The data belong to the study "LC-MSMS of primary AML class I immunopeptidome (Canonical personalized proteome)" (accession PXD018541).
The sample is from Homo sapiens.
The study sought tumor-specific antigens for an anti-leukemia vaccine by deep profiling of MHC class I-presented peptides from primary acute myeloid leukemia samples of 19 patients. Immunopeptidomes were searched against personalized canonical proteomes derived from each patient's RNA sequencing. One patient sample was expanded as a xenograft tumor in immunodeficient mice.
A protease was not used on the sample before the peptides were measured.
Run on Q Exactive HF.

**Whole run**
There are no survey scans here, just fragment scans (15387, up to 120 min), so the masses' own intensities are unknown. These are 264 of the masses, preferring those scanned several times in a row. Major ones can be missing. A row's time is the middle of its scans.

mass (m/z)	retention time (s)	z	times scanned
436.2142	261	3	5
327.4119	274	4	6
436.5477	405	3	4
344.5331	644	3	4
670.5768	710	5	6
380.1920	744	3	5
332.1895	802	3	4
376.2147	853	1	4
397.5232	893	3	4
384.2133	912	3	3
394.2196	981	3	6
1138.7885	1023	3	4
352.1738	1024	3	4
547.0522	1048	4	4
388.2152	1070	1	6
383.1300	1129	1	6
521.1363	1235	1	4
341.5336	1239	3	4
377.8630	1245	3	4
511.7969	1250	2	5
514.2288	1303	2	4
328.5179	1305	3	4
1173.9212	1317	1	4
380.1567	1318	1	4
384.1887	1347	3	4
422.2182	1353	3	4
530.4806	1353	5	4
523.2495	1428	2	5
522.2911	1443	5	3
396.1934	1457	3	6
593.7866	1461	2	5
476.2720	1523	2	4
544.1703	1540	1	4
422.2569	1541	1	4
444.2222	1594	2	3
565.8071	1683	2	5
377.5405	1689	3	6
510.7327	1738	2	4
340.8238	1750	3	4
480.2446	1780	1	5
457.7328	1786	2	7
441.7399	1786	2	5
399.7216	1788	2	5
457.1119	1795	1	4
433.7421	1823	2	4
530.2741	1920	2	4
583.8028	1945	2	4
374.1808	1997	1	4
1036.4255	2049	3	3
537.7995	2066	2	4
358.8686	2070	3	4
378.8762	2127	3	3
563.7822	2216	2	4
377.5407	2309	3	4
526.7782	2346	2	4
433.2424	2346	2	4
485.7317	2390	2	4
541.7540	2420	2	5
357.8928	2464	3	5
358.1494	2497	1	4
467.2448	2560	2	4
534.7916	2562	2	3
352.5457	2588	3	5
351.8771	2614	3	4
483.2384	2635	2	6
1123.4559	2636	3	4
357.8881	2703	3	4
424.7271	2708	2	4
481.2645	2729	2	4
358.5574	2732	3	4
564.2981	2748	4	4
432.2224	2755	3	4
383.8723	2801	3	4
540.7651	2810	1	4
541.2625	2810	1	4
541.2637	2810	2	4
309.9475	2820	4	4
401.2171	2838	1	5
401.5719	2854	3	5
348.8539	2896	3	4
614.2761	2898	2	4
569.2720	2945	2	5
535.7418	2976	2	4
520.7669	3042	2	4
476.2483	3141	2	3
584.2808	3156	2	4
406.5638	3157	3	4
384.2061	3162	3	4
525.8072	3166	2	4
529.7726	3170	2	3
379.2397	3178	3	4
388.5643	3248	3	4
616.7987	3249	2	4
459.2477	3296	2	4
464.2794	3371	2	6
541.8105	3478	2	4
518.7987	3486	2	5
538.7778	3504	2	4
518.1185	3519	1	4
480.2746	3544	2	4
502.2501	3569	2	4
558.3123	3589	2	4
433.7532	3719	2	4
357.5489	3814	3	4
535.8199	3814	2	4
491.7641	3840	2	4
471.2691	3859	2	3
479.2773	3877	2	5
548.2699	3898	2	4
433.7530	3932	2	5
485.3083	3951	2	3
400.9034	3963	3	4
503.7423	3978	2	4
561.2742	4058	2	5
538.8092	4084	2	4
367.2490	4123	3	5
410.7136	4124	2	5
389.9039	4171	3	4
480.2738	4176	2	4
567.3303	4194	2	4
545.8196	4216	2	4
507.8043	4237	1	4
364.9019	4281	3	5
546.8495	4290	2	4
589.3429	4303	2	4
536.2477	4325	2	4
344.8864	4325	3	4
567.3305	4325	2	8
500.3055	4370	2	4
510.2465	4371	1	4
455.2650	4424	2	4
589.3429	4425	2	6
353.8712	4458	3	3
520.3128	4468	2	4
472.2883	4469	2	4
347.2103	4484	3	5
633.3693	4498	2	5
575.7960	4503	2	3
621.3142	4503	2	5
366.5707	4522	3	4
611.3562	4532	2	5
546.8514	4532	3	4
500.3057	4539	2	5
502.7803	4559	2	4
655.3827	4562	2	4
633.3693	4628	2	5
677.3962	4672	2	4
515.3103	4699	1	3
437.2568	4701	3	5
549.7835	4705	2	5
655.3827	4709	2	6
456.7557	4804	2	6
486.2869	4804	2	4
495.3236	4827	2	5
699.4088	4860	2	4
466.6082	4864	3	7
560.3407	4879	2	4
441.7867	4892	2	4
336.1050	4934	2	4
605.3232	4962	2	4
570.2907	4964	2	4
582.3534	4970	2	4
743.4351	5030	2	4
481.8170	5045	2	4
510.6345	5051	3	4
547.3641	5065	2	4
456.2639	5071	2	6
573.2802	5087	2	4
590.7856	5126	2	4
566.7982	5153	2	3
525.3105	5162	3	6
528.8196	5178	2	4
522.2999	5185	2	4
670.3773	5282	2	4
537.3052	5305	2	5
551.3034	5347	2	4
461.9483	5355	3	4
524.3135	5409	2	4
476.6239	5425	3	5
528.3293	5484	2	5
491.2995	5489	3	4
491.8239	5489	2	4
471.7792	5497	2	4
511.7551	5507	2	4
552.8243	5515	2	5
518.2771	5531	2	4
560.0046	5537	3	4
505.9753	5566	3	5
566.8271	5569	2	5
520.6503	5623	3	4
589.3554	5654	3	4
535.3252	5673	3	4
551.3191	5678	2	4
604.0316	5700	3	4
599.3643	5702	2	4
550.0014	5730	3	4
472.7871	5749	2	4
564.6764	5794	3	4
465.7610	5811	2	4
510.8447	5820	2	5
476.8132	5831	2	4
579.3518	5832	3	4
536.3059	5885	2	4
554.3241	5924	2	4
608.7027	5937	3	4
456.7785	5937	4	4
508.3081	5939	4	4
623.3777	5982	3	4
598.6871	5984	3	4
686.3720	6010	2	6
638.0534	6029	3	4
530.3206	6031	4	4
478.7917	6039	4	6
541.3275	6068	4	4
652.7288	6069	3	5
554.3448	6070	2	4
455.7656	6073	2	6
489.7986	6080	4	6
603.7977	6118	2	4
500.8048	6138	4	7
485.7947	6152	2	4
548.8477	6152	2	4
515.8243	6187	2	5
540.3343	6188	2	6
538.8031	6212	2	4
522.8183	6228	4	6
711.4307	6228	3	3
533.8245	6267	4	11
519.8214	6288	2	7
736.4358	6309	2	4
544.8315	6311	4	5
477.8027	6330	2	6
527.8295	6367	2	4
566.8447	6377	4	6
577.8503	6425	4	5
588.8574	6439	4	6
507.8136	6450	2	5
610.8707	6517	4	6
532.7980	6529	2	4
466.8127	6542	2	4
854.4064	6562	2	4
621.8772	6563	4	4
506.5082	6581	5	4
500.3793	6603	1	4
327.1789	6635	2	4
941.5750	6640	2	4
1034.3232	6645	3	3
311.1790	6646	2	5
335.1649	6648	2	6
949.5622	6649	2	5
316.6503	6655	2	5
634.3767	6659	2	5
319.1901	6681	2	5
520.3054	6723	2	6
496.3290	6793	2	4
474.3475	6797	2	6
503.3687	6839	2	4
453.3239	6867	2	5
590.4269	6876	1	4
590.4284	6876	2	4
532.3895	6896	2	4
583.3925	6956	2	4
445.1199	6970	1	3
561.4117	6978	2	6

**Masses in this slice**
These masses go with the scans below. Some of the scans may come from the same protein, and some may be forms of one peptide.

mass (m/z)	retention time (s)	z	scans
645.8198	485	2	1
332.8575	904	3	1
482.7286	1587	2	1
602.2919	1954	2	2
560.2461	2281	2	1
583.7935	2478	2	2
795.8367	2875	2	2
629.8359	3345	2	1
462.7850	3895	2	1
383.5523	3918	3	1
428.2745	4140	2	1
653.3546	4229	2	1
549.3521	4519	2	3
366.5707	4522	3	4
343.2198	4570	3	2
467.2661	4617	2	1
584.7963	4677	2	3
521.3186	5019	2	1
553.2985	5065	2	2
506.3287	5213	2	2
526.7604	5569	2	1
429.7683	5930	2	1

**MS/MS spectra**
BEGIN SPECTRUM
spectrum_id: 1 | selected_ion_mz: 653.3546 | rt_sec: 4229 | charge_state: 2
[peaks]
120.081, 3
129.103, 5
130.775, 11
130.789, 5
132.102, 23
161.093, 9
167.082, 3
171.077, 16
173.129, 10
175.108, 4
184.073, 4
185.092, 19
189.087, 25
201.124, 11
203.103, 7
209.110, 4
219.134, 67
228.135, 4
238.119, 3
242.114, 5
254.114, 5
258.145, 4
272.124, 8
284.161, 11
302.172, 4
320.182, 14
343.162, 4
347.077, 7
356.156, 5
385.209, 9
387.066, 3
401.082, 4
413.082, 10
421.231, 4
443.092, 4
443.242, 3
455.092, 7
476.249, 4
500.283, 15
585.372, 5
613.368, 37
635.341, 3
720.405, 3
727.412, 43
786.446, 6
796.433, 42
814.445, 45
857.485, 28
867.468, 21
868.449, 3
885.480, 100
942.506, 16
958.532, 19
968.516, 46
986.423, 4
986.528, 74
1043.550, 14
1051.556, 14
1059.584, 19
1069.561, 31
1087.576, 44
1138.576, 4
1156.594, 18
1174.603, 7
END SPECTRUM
Peptide: RETLLNSATTSL
P(correct): 99%
Next best: none in contention
From: T-complex protein 1 subunit delta (CCT4, P50991)
Identified fragments: 885.480 is b8, 986.528 is b9, 219.134 is y2, 968.516 is b9-H2O, 814.445 is b7, 1087.576 is b10, 727.412 is b6, 796.433 is b7-H2O, 613.368 is b5, 1069.561 is b10-H2O, 857.485 is a8, 189.087 is internal-TS, 132.102 is y1, 867.468 is b8-H2O, 958.532 is a9, 1059.584 is a10, 185.092 is internal-TT-H2O, 1156.594 is b11-H2O, 171.077 is internal-TS-H2O, 500.283 is b4, 320.182 is y3, 201.124 is y2-H2O, 161.093 is internal-TS-CO, 1174.603 is b11, 203.103 is internal-TT, 786.446 is a7, 585.372 is a5, 175.108 is internal-TT-CO, 421.231 is y4, 302.172 is y3-H2O, 228.135 is internal-LN, 443.242 is b8²⁺, 868.449 is b8-NH3

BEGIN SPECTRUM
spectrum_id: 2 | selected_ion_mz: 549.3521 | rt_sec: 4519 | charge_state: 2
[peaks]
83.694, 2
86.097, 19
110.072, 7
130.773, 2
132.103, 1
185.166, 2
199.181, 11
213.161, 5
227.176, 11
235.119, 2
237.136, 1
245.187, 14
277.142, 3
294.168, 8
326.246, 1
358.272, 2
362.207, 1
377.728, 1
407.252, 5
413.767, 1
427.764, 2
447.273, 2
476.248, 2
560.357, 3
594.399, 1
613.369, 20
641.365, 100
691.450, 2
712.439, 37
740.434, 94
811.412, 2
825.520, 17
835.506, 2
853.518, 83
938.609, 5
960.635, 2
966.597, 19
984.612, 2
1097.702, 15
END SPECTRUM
Peptide: HRLPHVLLL
P(correct): 99%
Next best: none in contention
From: Cleavage and polyadenylation specificity factor subunit 5 (NUDT21, O43809)
Identified fragments: 641.365 is b5, 740.434 is b6, 853.518 is b7, 712.439 is a6, 613.369 is a5, 86.097 is immonium L/I, 966.597 is b8, 825.520 is a7, 1097.702 is precursor, 245.187 is y2, 227.176 is y2-H2O, 294.168 is b2, 110.072 is immonium H, 938.609 is a8, 213.161 is internal-VL, 407.252 is b3, 277.142 is b2-NH3, 560.357 is internal-PHVLL, 235.119 is internal-PH, 185.166 is internal-VL-CO, 960.635 is y8, 447.273 is internal-LPHV, 691.450 is y6, 835.506 is b7-H2O, 358.272 is y3, 326.246 is internal-VLL, 132.103 is y1, 594.399 is y5, 362.207 is b6-NH3²⁺, 237.136 is internal-HV

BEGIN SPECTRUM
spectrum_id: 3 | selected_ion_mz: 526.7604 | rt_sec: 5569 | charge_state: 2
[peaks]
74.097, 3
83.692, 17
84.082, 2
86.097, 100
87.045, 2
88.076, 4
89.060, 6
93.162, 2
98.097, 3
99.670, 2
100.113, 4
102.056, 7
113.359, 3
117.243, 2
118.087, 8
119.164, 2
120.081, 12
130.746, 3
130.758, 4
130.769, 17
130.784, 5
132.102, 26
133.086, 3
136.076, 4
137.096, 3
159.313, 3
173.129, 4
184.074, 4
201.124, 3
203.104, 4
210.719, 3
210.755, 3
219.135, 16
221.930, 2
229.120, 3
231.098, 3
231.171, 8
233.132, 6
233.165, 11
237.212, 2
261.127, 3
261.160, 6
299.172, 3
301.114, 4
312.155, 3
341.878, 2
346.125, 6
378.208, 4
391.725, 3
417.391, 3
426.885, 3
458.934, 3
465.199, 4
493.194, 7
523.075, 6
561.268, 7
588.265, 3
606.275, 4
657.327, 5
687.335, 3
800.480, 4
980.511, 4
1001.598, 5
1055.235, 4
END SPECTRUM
Peptide: TEDFIVESL
P(correct): 99%
Next best: none in contention
From: Translocon-associated protein subunit alpha (SSR1, P43307)
Identified fragments: 86.097 is immonium L/I, 132.102 is y1, 219.135 is y2, 120.081 is immonium F, 233.165 is internal-FI-CO, 102.056 is immonium E, 493.194 is b4, 261.160 is internal-FI, 346.125 is b3, 606.275 is b5, 203.104 is a2, 465.199 is a4, 588.265 is b5-H2O, 231.098 is b2, 687.335 is b6-H2O, 201.124 is y2-H2O, 229.120 is internal-VE

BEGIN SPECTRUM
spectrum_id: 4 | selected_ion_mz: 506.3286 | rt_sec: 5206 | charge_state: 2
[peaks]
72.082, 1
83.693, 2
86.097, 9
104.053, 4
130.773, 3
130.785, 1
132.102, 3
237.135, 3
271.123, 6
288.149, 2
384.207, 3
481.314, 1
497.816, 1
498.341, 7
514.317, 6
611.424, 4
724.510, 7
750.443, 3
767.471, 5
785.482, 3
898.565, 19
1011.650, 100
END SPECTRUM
Peptide: MRLLPRLL
P(correct): 99%
Next best: none in contention
From: Translocon-associated protein subunit alpha (SSR1, P43307)
Identified fragments: 1011.650 is precursor, 86.097 is immonium L/I, 724.510 is y6, 498.341 is y4, 271.123 is b2-NH3, 514.317 is b4, 767.471 is b6, 611.424 is y5, 104.053 is immonium M, 750.443 is b6-NH3, 132.102 is y1, 384.207 is b3-NH3, 288.149 is b2, 481.314 is y4-NH3, 497.816 is precursor-NH3²⁺

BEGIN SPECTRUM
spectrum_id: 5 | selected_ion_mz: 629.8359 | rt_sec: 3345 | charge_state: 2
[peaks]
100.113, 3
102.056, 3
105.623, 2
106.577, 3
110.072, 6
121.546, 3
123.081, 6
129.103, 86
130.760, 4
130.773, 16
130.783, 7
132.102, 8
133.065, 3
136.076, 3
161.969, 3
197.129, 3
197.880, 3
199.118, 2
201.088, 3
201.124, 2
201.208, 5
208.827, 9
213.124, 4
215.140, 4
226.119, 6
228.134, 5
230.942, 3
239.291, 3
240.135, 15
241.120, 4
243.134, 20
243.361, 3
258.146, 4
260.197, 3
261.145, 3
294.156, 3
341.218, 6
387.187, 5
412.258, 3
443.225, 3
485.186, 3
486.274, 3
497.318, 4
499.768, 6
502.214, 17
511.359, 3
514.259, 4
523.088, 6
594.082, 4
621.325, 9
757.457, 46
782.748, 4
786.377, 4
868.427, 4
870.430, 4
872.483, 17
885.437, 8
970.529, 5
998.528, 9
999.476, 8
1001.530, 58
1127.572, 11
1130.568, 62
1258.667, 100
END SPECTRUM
Peptide: KEEDQRVIEL
P(correct): 99%
Next best: none in contention
From: Transcriptional activator Myb (MYB, P10242) (or a close relative)
Identified fragments: 1258.667 is precursor, 1130.568 is y9, 1001.530 is y8, 757.457 is y6, 243.134 is y2-H2O, 502.214 is b4, 872.483 is y7, 240.135 is b2-H2O, 1127.572 is b9, 621.325 is precursor-NH3²⁺, 998.528 is b8, 132.102 is y1, 885.437 is b7, 499.768 is b8²⁺, 970.529 is a8, 387.187 is b3, 868.427 is b7-NH3, 241.120 is b2-NH3, 786.377 is b6, 497.318 is internal-QRVI, 258.146 is b2, 102.056 is immonium E, 485.186 is b4-NH3, 443.225 is b7²⁺, 261.145 is y2

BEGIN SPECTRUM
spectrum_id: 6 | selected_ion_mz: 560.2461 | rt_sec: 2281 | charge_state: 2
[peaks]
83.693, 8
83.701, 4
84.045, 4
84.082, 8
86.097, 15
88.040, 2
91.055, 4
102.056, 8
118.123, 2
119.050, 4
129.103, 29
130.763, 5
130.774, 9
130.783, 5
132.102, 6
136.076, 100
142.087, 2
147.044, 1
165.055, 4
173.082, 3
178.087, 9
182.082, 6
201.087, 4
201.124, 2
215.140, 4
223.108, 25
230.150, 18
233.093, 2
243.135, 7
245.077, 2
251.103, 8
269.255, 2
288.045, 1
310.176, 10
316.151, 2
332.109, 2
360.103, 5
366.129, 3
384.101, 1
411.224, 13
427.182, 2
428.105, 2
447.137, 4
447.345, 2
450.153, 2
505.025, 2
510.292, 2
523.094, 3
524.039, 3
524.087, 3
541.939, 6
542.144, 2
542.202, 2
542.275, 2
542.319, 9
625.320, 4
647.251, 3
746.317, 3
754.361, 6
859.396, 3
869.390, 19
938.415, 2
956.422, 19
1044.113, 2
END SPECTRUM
Peptide: YSDEDVTKY
P(correct): 99%
Next best: none in contention
From: Protein sidekick-2 (SDK2, Q58EX2)
Identified fragments: 136.076 is immonium Y, 223.108 is a2, 869.390 is y7, 956.422 is y8, 230.150 is internal-TK, 411.224 is y3, 310.176 is y2, 84.082 is immonium K-NH3, 102.056 is immonium E, 251.103 is b2, 754.361 is y6, 182.082 is y1, 360.103 is internal-DED, 84.045 is immonium E-H2O, 625.320 is y5, 447.137 is internal-SDED, 366.129 is b3, 938.415 is b8, 510.292 is y4, 316.151 is internal-DVT, 88.040 is immonium D, 245.077 is internal-DE, 201.124 is internal-VT, 332.109 is internal-SDE, 233.093 is b2-H2O

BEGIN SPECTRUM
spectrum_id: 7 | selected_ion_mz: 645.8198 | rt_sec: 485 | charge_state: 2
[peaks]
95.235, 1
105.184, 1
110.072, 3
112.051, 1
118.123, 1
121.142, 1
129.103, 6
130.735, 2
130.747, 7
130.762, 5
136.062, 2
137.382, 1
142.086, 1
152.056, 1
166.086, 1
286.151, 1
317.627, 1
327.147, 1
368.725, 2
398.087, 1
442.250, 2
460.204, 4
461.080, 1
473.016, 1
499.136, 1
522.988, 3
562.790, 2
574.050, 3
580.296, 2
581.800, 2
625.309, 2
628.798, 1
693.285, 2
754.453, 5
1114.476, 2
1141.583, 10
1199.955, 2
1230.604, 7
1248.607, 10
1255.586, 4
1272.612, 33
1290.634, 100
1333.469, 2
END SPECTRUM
Peptide: ERRRREEEM
P(correct): 90%
Next best: none in contention
From: Splicing factor, proline- and glutamine-rich (SFPQ, P23246) (or a close relative)
Identified fragments: 1290.634 is precursor, 1141.583 is b8, 754.453 is b5, 368.725 is b5-H2O²⁺, 693.285 is y5, 442.250 is b3, 286.151 is b2

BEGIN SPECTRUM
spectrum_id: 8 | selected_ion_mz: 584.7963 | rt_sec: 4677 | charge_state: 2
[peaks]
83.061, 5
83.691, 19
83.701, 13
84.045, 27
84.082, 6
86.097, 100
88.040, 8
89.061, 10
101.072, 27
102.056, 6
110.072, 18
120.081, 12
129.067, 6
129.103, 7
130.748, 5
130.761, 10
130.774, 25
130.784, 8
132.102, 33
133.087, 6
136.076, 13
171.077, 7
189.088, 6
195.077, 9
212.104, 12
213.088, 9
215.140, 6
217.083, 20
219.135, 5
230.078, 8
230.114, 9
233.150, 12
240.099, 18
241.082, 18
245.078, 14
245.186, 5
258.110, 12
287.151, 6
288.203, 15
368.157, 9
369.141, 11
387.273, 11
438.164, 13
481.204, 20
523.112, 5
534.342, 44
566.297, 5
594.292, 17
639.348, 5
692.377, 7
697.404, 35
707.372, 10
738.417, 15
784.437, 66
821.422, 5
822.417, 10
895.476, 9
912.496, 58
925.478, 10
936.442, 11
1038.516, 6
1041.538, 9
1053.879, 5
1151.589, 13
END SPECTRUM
Peptide: DEVHLLNDTL
P(correct): 99%
Next best: none in contention
From: A-kinase anchor protein 9 (AKAP9, Q99996)
Identified fragments: 86.097 is immonium L/I, 132.102 is y1, 84.045 is immonium E-H2O, 217.083 is a2, 481.204 is b4, 110.072 is immonium H, 594.292 is b5, 245.078 is b2, 233.150 is y2, 936.442 is b8, 707.372 is b6, 88.040 is a1, 102.056 is immonium E, 215.140 is y2-H2O, 821.422 is b7, 566.297 is a5
Probable second peptide in the scan: QEQSYFVRL [z=2] - 258.110 is b2, 288.203 is y2, 387.273 is y3, 534.342 is y4, 697.404 is y5, 784.437 is y6, 912.496 is y7, 1041.538 is y8

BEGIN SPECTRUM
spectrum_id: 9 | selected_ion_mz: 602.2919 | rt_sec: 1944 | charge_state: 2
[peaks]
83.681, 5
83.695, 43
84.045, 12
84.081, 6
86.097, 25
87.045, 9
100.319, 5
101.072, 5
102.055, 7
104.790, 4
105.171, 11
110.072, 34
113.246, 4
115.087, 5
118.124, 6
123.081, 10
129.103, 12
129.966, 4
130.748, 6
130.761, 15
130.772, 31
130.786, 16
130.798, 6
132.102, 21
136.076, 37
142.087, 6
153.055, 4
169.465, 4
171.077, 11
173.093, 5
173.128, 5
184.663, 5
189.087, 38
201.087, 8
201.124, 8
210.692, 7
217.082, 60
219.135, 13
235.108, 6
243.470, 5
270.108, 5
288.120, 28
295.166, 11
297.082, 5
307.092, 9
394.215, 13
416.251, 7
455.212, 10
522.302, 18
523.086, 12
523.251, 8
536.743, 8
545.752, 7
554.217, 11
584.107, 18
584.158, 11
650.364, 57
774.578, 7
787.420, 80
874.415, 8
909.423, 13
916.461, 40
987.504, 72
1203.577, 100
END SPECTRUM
Peptide: SEAEHQRAYL
P(correct): 99%
Next best: none in contention
From: HLA class I histocompatibility antigen, alpha chain E (HLA-E, P13747)
Identified fragments: 1203.577 is precursor, 787.420 is y6, 987.504 is y8, 217.082 is b2, 650.364 is y5, 916.461 is y7, 189.087 is a2, 136.076 is immonium Y, 110.072 is immonium H, 288.120 is b3, 86.097 is immonium L/I, 132.102 is y1, 522.302 is y4, 394.215 is y6²⁺, 909.423 is b8, 84.045 is immonium E-H2O, 554.217 is b5, 295.166 is y2, 455.212 is b8²⁺, 536.743 is b9²⁺, 201.087 is internal-EA, 102.055 is immonium E, 235.108 is internal-AY, 270.108 is b3-H2O, 173.093 is internal-EA-CO, 101.072 is immonium Q

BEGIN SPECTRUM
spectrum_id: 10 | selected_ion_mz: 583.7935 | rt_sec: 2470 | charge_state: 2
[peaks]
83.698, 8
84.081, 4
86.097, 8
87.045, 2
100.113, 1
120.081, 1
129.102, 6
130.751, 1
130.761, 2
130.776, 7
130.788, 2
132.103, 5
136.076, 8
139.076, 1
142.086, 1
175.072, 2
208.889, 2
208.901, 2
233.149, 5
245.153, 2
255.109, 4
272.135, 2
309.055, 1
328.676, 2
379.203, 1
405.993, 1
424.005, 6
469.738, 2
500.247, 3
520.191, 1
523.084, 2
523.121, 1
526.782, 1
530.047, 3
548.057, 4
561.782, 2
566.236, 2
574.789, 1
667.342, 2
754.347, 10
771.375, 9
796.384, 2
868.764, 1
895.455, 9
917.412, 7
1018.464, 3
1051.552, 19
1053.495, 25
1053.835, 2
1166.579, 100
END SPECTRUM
Peptide: DRVERDYTI
P(correct): 99%
Next best: none in contention
From: Protein sidekick-2 (SDK2, Q58EX2)
Identified fragments: 1166.579 is precursor, 1051.552 is y8, 754.347 is b6-NH3, 771.375 is b6, 895.455 is y7, 136.076 is immonium Y, 86.097 is immonium L/I, 917.412 is b7-NH3, 132.103 is y1, 233.149 is y2, 255.109 is b2-NH3, 1018.464 is b8-NH3, 500.247 is b4, 796.384 is y6, 667.342 is y5, 272.135 is b2, 328.676 is b5²⁺, 574.789 is precursor-H2O²⁺

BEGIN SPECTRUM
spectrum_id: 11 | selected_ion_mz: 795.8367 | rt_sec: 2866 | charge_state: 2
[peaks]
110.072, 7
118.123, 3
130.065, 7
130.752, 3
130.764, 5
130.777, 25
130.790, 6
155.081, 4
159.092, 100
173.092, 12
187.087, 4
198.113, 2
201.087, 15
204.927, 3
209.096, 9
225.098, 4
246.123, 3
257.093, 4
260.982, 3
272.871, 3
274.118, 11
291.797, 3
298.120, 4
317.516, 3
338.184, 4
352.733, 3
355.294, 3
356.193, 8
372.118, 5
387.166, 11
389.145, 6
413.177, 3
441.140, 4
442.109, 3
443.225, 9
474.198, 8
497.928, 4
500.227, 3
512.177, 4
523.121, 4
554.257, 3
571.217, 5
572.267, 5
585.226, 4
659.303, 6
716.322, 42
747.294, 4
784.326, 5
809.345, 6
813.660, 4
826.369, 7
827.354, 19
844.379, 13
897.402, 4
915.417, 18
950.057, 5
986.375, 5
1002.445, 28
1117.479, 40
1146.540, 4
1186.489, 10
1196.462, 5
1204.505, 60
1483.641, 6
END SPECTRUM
Peptide: AEWSDSAQGSESHSL
P(correct): 99%
Next best: none in contention
From: HLA class I histocompatibility antigen, alpha chain E (HLA-E, P13747)
Identified fragments: 159.092 is immonium W, 1204.505 is y12, 716.322 is y7, 1117.479 is y11, 1002.445 is y10, 827.354 is y8-NH3, 915.417 is y9, 201.087 is b2, 844.379 is y8, 173.092 is a2, 387.166 is b3, 274.118 is internal-WS, 1186.489 is y12-H2O, 443.225 is y4, 474.198 is b4, 356.193 is y3, 826.369 is y8-H2O, 110.072 is immonium H, 389.145 is internal-WSD, 659.303 is y6, 571.217 is b5-H2O, 572.267 is y5, 897.402 is y9-H2O, 747.294 is b7, 225.098 is internal-SH, 338.184 is y3-H2O, 554.257 is y5-H2O, 246.123 is internal-WS-CO

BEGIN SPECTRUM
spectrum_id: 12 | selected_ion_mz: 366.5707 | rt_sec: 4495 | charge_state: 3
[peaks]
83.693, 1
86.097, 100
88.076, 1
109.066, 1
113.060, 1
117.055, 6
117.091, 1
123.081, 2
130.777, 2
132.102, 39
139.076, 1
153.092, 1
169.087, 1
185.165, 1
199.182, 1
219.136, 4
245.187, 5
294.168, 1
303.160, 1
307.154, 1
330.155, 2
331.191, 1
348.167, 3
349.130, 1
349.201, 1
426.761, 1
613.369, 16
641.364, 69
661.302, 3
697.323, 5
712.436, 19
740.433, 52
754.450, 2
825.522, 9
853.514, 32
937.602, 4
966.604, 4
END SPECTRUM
Same neutral mass as scan 2, at another charge and at about the same time. The peaks in common include that scan's b2, b5, b6, b7, b8, y1 and y2.
Peptide: HRLPHVLLL
P(correct): 99%
Next best: none in contention
From: Cleavage and polyadenylation specificity factor subunit 5 (NUDT21, O43809)
Identified fragments: 86.097 is immonium L/I, 641.364 is b5, 740.433 is b6, 132.102 is y1, 853.514 is b7, 712.436 is a6, 613.369 is a5, 825.522 is a7, 245.187 is y2, 966.604 is b8, 139.076 is b2-NH3²⁺, 294.168 is b2

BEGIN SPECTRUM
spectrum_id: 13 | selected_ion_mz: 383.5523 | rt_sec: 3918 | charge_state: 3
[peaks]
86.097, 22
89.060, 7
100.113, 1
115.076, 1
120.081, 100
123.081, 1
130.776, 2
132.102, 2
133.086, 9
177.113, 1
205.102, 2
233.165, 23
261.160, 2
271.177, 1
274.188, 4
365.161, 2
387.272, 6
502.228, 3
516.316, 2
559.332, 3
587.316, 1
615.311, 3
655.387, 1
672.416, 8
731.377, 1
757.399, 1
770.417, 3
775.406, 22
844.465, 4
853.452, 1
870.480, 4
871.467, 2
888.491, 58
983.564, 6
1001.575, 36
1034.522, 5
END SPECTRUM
Peptide: FLTDREVRL
P(correct): 99%
Next best: none in contention
From: Rho-associated protein kinase 2 (ROCK2, O75116) (or a close relative)
Identified fragments: 120.081 is immonium F, 888.491 is y7, 1001.575 is y8, 233.165 is a2, 86.097 is immonium L/I, 672.416 is y5, 387.272 is y3, 983.564 is y8-H2O, 870.480 is y7-H2O, 770.417 is y6-NH3, 502.228 is internal-TDRE, 871.467 is y7-NH3, 516.316 is y4, 132.102 is y1, 261.160 is b2, 271.177 is y2-NH3, 655.387 is y5-NH3

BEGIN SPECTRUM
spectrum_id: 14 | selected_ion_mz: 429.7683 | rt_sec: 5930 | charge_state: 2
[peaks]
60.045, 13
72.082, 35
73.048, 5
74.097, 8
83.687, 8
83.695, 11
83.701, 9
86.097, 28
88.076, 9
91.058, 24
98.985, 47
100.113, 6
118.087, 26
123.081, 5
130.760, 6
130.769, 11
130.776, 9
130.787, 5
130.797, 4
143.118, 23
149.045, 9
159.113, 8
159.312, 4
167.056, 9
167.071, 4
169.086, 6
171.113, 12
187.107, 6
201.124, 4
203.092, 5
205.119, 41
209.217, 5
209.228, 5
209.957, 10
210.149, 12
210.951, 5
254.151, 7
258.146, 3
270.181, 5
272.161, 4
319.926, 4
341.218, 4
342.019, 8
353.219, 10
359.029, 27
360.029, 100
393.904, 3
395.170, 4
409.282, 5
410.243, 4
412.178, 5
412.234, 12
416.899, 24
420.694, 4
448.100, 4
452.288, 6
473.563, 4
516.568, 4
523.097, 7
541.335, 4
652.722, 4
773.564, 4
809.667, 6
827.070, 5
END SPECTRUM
Peptide: GLVASLISV
P(correct): 95%
Next best: none in contention
From: Structural maintenance of chromosomes protein 2 (SMC2, O95347)
Identified fragments: 205.119 is y2, 72.082 is immonium V, 86.097 is immonium L/I, 118.087 is y1, 143.118 is a2, 60.045 is immonium S, 171.113 is b2, 254.151 is internal-ASL-H2O, 187.107 is y2-H2O, 270.181 is b3, 541.335 is b6, 272.161 is internal-ASL, 341.218 is b4, 410.243 is b5-H2O, 258.146 is internal-VAS

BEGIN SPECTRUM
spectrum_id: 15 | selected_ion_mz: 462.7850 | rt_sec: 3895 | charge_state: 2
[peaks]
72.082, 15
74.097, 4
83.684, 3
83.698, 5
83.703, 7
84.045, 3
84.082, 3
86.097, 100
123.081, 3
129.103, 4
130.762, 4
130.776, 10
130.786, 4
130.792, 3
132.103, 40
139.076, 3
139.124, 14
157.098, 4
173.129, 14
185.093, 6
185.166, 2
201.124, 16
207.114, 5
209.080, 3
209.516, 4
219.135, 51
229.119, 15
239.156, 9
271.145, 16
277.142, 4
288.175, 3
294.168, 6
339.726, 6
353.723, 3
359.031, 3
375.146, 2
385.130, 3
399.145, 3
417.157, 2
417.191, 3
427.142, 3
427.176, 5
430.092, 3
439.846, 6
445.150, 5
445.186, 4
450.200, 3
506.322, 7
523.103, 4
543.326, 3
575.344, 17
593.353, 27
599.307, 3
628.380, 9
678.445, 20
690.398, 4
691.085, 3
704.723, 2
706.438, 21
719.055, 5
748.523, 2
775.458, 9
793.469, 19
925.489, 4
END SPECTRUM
Peptide: HRIVSISL
P(correct): 95%
Next best: none in contention
From: Immediate early response gene 5 protein (IER5, Q5VY09)
Identified fragments: 86.097 is immonium L/I, 219.135 is y2, 132.103 is y1, 593.353 is b5, 706.438 is b6, 678.445 is a6, 793.469 is b7, 575.344 is b5-H2O, 201.124 is y2-H2O, 72.082 is immonium V, 775.458 is b7-H2O, 506.322 is b4, 294.168 is b2, 277.142 is b2-NH3, 353.723 is b6²⁺, 288.175 is b5-H2O²⁺

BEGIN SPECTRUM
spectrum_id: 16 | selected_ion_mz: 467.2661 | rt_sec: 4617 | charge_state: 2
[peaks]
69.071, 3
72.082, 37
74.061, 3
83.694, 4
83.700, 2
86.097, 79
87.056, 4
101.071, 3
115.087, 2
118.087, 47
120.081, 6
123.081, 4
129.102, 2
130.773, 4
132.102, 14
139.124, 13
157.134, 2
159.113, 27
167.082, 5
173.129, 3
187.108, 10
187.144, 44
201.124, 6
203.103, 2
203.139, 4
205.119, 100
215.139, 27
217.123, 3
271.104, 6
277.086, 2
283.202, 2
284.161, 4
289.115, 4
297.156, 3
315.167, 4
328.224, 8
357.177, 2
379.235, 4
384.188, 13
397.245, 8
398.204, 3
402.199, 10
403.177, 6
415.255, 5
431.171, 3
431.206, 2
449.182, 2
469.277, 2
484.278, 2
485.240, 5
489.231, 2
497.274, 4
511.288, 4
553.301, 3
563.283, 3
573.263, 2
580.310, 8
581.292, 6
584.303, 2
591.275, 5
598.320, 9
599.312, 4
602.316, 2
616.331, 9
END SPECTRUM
Peptide: TLLSNSISV
P(correct): 99%
Next best: none in contention
From: Thymocyte selection-associated high mobility group box protein TOX (TOX, O94900)
Identified fragments: 205.119 is y2, 86.097 is immonium L/I, 118.087 is y1, 187.144 is a2, 72.082 is immonium V, 215.139 is b2, 187.108 is y2-H2O, 402.199 is internal-LSNS, 616.331 is b6, 598.320 is b6-H2O, 328.224 is b3, 397.245 is b4-H2O, 201.124 is internal-LS, 271.104 is internal-SNS-H2O, 415.255 is b4, 289.115 is internal-SNS, 315.167 is internal-LSN, 87.056 is immonium N, 511.288 is b5-H2O, 74.061 is a1, 173.129 is internal-LS-CO, 297.156 is internal-LSN-H2O

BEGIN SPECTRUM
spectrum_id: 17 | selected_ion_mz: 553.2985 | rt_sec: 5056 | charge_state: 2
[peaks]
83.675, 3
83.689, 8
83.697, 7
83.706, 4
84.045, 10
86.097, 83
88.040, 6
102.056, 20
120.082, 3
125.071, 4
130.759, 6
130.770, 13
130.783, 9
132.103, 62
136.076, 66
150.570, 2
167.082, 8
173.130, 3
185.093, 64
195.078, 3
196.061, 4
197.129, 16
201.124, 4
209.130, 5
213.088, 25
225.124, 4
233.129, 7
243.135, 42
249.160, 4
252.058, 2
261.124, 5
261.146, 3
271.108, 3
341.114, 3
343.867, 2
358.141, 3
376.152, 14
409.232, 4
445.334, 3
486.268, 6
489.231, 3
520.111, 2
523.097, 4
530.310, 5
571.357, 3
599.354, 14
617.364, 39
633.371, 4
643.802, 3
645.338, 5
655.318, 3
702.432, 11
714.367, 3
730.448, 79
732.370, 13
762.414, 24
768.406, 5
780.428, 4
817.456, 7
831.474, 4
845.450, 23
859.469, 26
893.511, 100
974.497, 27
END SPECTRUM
Peptide: DPYLRSLEL
P(correct): 99%
Next best: none in contention
From: Anaphase-promoting complex subunit 2 (ANAPC2, Q9UJX6)
Identified fragments: 893.511 is y7, 86.097 is immonium L/I, 730.448 is y6, 136.076 is immonium Y, 185.093 is a2, 132.103 is y1, 243.135 is y2-H2O, 617.364 is y5, 974.497 is b8, 213.088 is b2, 845.450 is b7, 102.056 is immonium E, 599.354 is y5-H2O, 376.152 is b3, 732.370 is b6, 84.045 is immonium E-H2O, 817.456 is a7, 233.129 is internal-PY-CO, 486.268 is internal-RSLE, 88.040 is a1, 261.124 is internal-PY, 645.338 is b5, 530.310 is internal-PYLR, 201.124 is internal-SL, 489.231 is b4, 195.078 is b2-H2O, 358.141 is b3-H2O, 261.146 is y2, 173.130 is internal-SL-CO

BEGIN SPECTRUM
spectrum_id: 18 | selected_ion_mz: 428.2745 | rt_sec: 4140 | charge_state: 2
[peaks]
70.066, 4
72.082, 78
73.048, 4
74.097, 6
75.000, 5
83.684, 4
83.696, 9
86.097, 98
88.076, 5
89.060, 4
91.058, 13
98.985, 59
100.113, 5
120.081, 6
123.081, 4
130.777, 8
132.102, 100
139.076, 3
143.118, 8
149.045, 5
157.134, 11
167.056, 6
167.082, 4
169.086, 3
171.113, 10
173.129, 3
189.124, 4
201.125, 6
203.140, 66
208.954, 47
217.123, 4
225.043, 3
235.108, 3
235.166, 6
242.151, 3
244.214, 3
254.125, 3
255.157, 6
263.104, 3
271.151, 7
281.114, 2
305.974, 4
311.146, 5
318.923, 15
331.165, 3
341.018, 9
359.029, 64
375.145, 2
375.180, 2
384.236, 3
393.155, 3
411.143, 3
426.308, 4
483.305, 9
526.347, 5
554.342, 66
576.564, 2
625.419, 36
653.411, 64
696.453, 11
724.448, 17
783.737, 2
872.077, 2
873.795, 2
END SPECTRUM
Peptide: NRLVAVAL
P(correct): 98%
Next best: none in contention
From: TBC1 domain family member 2B (TBC1D2B, Q9UPU7)
Identified fragments: 132.102 is y1, 86.097 is immonium L/I, 72.082 is immonium V, 203.140 is y2, 554.342 is b5, 653.411 is b6, 625.419 is a6, 724.448 is b7, 696.453 is a7, 171.113 is internal-VA, 483.305 is b4, 143.118 is internal-VA-CO, 271.151 is b2, 526.347 is a5, 254.125 is b2-NH3, 384.236 is b3, 242.151 is internal-AVA

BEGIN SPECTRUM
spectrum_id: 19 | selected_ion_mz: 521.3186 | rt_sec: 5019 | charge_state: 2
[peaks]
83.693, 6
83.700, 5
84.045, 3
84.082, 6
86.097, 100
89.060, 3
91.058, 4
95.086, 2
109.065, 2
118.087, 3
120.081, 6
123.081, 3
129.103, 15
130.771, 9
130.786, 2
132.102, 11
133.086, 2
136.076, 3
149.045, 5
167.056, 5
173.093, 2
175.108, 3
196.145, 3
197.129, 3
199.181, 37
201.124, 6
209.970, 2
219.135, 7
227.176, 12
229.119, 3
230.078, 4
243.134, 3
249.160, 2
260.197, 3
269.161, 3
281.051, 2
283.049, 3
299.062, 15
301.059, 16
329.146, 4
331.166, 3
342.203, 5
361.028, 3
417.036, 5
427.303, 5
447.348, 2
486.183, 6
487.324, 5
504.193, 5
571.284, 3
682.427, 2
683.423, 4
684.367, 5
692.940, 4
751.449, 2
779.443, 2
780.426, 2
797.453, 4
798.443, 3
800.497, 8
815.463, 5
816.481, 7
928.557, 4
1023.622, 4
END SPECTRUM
Peptide: ILDNVKNLL
P(correct): 99%
Next best: none in contention
From: Transcriptional activator Myb (MYB, P10242)
Identified fragments: 86.097 is immonium L/I, 199.181 is a2, 227.176 is b2, 132.102 is y1, 84.082 is immonium K-NH3, 201.124 is internal-LD-CO, 342.203 is b3, 487.324 is y4, 815.463 is y7, 797.453 is b7, 230.078 is internal-DN, 329.146 is internal-DNV, 798.443 is y7-NH3, 229.119 is internal-LD, 779.443 is b7-H2O, 780.426 is b7-NH3

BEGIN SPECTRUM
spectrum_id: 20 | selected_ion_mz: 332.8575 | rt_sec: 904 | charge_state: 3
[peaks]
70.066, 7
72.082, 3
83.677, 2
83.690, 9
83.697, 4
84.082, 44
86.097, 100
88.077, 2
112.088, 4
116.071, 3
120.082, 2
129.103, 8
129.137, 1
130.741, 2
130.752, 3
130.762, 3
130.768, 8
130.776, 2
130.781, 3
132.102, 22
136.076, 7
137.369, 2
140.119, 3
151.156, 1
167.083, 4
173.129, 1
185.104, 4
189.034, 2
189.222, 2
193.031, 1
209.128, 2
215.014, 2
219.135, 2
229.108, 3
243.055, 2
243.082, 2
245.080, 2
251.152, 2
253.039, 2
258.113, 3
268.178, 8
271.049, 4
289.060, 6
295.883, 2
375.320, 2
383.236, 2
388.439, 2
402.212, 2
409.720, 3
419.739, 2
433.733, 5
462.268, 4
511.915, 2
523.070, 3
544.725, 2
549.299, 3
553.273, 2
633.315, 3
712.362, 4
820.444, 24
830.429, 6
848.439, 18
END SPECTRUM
Peptide: KRYSRSSL
P(correct): 99%
Next best: none in contention
From: Transcription factor SPT20 homolog (SUPT20H, Q8NEM7)
Identified fragments: 86.097 is immonium L/I, 84.082 is immonium K-NH3, 132.102 is y1, 848.439 is b7-NH3, 268.178 is b2-NH3, 136.076 is immonium Y, 112.088 is immonium R-NH3, 462.268 is y4, 712.362 is y6, 549.299 is y5, 219.135 is y2

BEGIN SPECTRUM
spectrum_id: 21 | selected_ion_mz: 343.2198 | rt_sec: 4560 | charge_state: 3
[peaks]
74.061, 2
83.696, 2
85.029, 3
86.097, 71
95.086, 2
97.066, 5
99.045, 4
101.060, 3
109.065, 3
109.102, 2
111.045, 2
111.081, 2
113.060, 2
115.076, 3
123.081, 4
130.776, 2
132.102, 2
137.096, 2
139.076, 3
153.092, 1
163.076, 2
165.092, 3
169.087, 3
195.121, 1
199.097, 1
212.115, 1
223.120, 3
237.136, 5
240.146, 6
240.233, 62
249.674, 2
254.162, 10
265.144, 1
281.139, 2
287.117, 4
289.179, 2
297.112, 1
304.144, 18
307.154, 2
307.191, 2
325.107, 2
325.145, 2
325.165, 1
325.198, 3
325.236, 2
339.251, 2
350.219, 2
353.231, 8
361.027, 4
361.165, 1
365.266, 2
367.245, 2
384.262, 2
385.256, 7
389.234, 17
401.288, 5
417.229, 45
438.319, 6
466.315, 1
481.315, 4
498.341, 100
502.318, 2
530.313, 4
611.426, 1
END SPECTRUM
Relative to scan 4, the neutral mass is about 15.99 Da heavier. The peaks in common include scan 4's y1, y4 and y5. Shifted by that mass: scan 4's b2 to 304.144, b4 to 530.313.
Peptide: M[Oxidation]RLLPRLL
P(correct): 99%
Next best: none in contention
From: Translocon-associated protein subunit alpha (SSR1, P43307)
Identified fragments: 498.341 is y4, 86.097 is immonium L/I, 417.229 is b3, 304.144 is b2, 389.234 is a3, 254.162 is internal-PR, 353.231 is b3-CH4SO, 240.146 is b2-CH4SO, 401.288 is y3, 530.313 is b4, 481.315 is y4-NH3, 287.117 is b2-NH3, 249.674 is y4²⁺, 367.245 is internal-LPR, 384.262 is y3-NH3, 502.318 is a4, 132.102 is y1, 466.315 is b4-CH4SO, 611.426 is y5

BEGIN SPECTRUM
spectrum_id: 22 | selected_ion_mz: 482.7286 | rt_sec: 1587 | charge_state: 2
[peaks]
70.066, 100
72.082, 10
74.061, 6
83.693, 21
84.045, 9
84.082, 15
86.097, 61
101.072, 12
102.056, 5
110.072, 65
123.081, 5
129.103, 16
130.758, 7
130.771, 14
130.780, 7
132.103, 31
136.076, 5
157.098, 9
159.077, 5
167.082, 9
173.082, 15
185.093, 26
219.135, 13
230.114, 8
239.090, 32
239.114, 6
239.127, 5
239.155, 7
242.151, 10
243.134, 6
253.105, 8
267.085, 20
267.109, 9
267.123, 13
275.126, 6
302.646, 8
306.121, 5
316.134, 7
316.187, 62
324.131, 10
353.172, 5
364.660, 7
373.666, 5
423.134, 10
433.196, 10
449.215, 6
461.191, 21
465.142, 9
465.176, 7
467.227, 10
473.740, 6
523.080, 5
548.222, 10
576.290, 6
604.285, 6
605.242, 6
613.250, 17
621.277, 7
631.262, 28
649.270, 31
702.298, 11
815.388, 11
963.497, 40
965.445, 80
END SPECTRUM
Peptide: GEHHSTPSL
P(correct): 99%
Next best: none in contention
From: Transcriptional activator Myb (MYB, P10242)
Identified fragments: 70.066 is immonium P, 110.072 is immonium H, 316.187 is y3, 86.097 is immonium L/I, 132.103 is y1, 649.270 is b6, 631.262 is b6-H2O, 185.093 is internal-PS, 461.191 is b4, 219.135 is y2, 433.196 is a4, 548.222 is b5, 324.131 is b3, 157.098 is internal-PS-CO, 84.045 is immonium E-H2O, 167.082 is internal-PS-H2O, 267.109 is internal-EH, 316.134 is b6-H2O²⁺, 621.277 is a6, 364.660 is b7-H2O²⁺, 74.061 is immonium T, 275.126 is internal-HH, 239.114 is internal-EH-CO, 159.077 is a2, 373.666 is b7²⁺, 306.121 is b3-H2O, 102.056 is immonium E

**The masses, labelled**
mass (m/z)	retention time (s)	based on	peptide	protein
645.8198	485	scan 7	ERRRREEEM	SFPQ (or a close relative)
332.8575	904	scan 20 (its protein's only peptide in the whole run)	KRYSRSSL	SUPT20H (rests on one peptide)
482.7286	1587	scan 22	GEHHSTPSL	MYB
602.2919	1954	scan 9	SEAEHQRAYL	HLA-E
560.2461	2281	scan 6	YSDEDVTKY	SDK2
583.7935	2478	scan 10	DRVERDYTI	SDK2
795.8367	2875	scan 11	AEWSDSAQGSESHSL	HLA-E
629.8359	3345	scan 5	KEEDQRVIEL	MYB (or a close relative)
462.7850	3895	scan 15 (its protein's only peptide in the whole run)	HRIVSISL	IER5 (rests on one peptide)
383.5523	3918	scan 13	FLTDREVRL	ROCK2 (or a close relative)
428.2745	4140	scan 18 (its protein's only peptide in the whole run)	NRLVAVAL	TBC1D2B (rests on one peptide)
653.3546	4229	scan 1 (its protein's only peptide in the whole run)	RETLLNSATTSL	CCT4 (rests on one peptide)
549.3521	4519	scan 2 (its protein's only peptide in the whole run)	HRLPHVLLL	NUDT21 (rests on one peptide)
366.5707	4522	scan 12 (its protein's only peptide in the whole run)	HRLPHVLLL	NUDT21 (rests on one peptide)
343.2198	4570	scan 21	M[Oxidation]RLLPRLL	SSR1
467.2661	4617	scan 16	TLLSNSISV	TOX
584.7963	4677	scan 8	DEVHLLNDTL	AKAP9
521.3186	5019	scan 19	ILDNVKNLL	MYB
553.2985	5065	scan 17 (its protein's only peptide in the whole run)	DPYLRSLEL	ANAPC2 (rests on one peptide)
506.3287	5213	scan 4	MRLLPRLL	SSR1
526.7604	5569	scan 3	TEDFIVESL	SSR1
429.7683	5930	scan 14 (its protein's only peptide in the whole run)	GLVASLISV	SMC2 (rests on one peptide)

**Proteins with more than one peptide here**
- Scans 3, 4 and 21: 2 peptides of Translocon-associated protein subunit alpha (SSR1, P43307). These scans cover residues 1-8 and 112-120 of its 286 residues.
- Scans 5, 19 and 22: 3 peptides of Transcriptional activator Myb (MYB, P10242). These scans cover residues 97-106, 349-357 and 382-390 of its 640 residues. 1 of the peptides could also come from a close relative.
- Scans 6 and 10: 2 peptides of Protein sidekick-2 (SDK2, Q58EX2). These scans cover residues 1154-1162 and 2025-2033 of its 2172 residues.
- Scans 9 and 11: 2 peptides of HLA class I histocompatibility antigen, alpha chain E (HLA-E, P13747). These scans cover residues 172-181 and 344-358 of its 358 residues.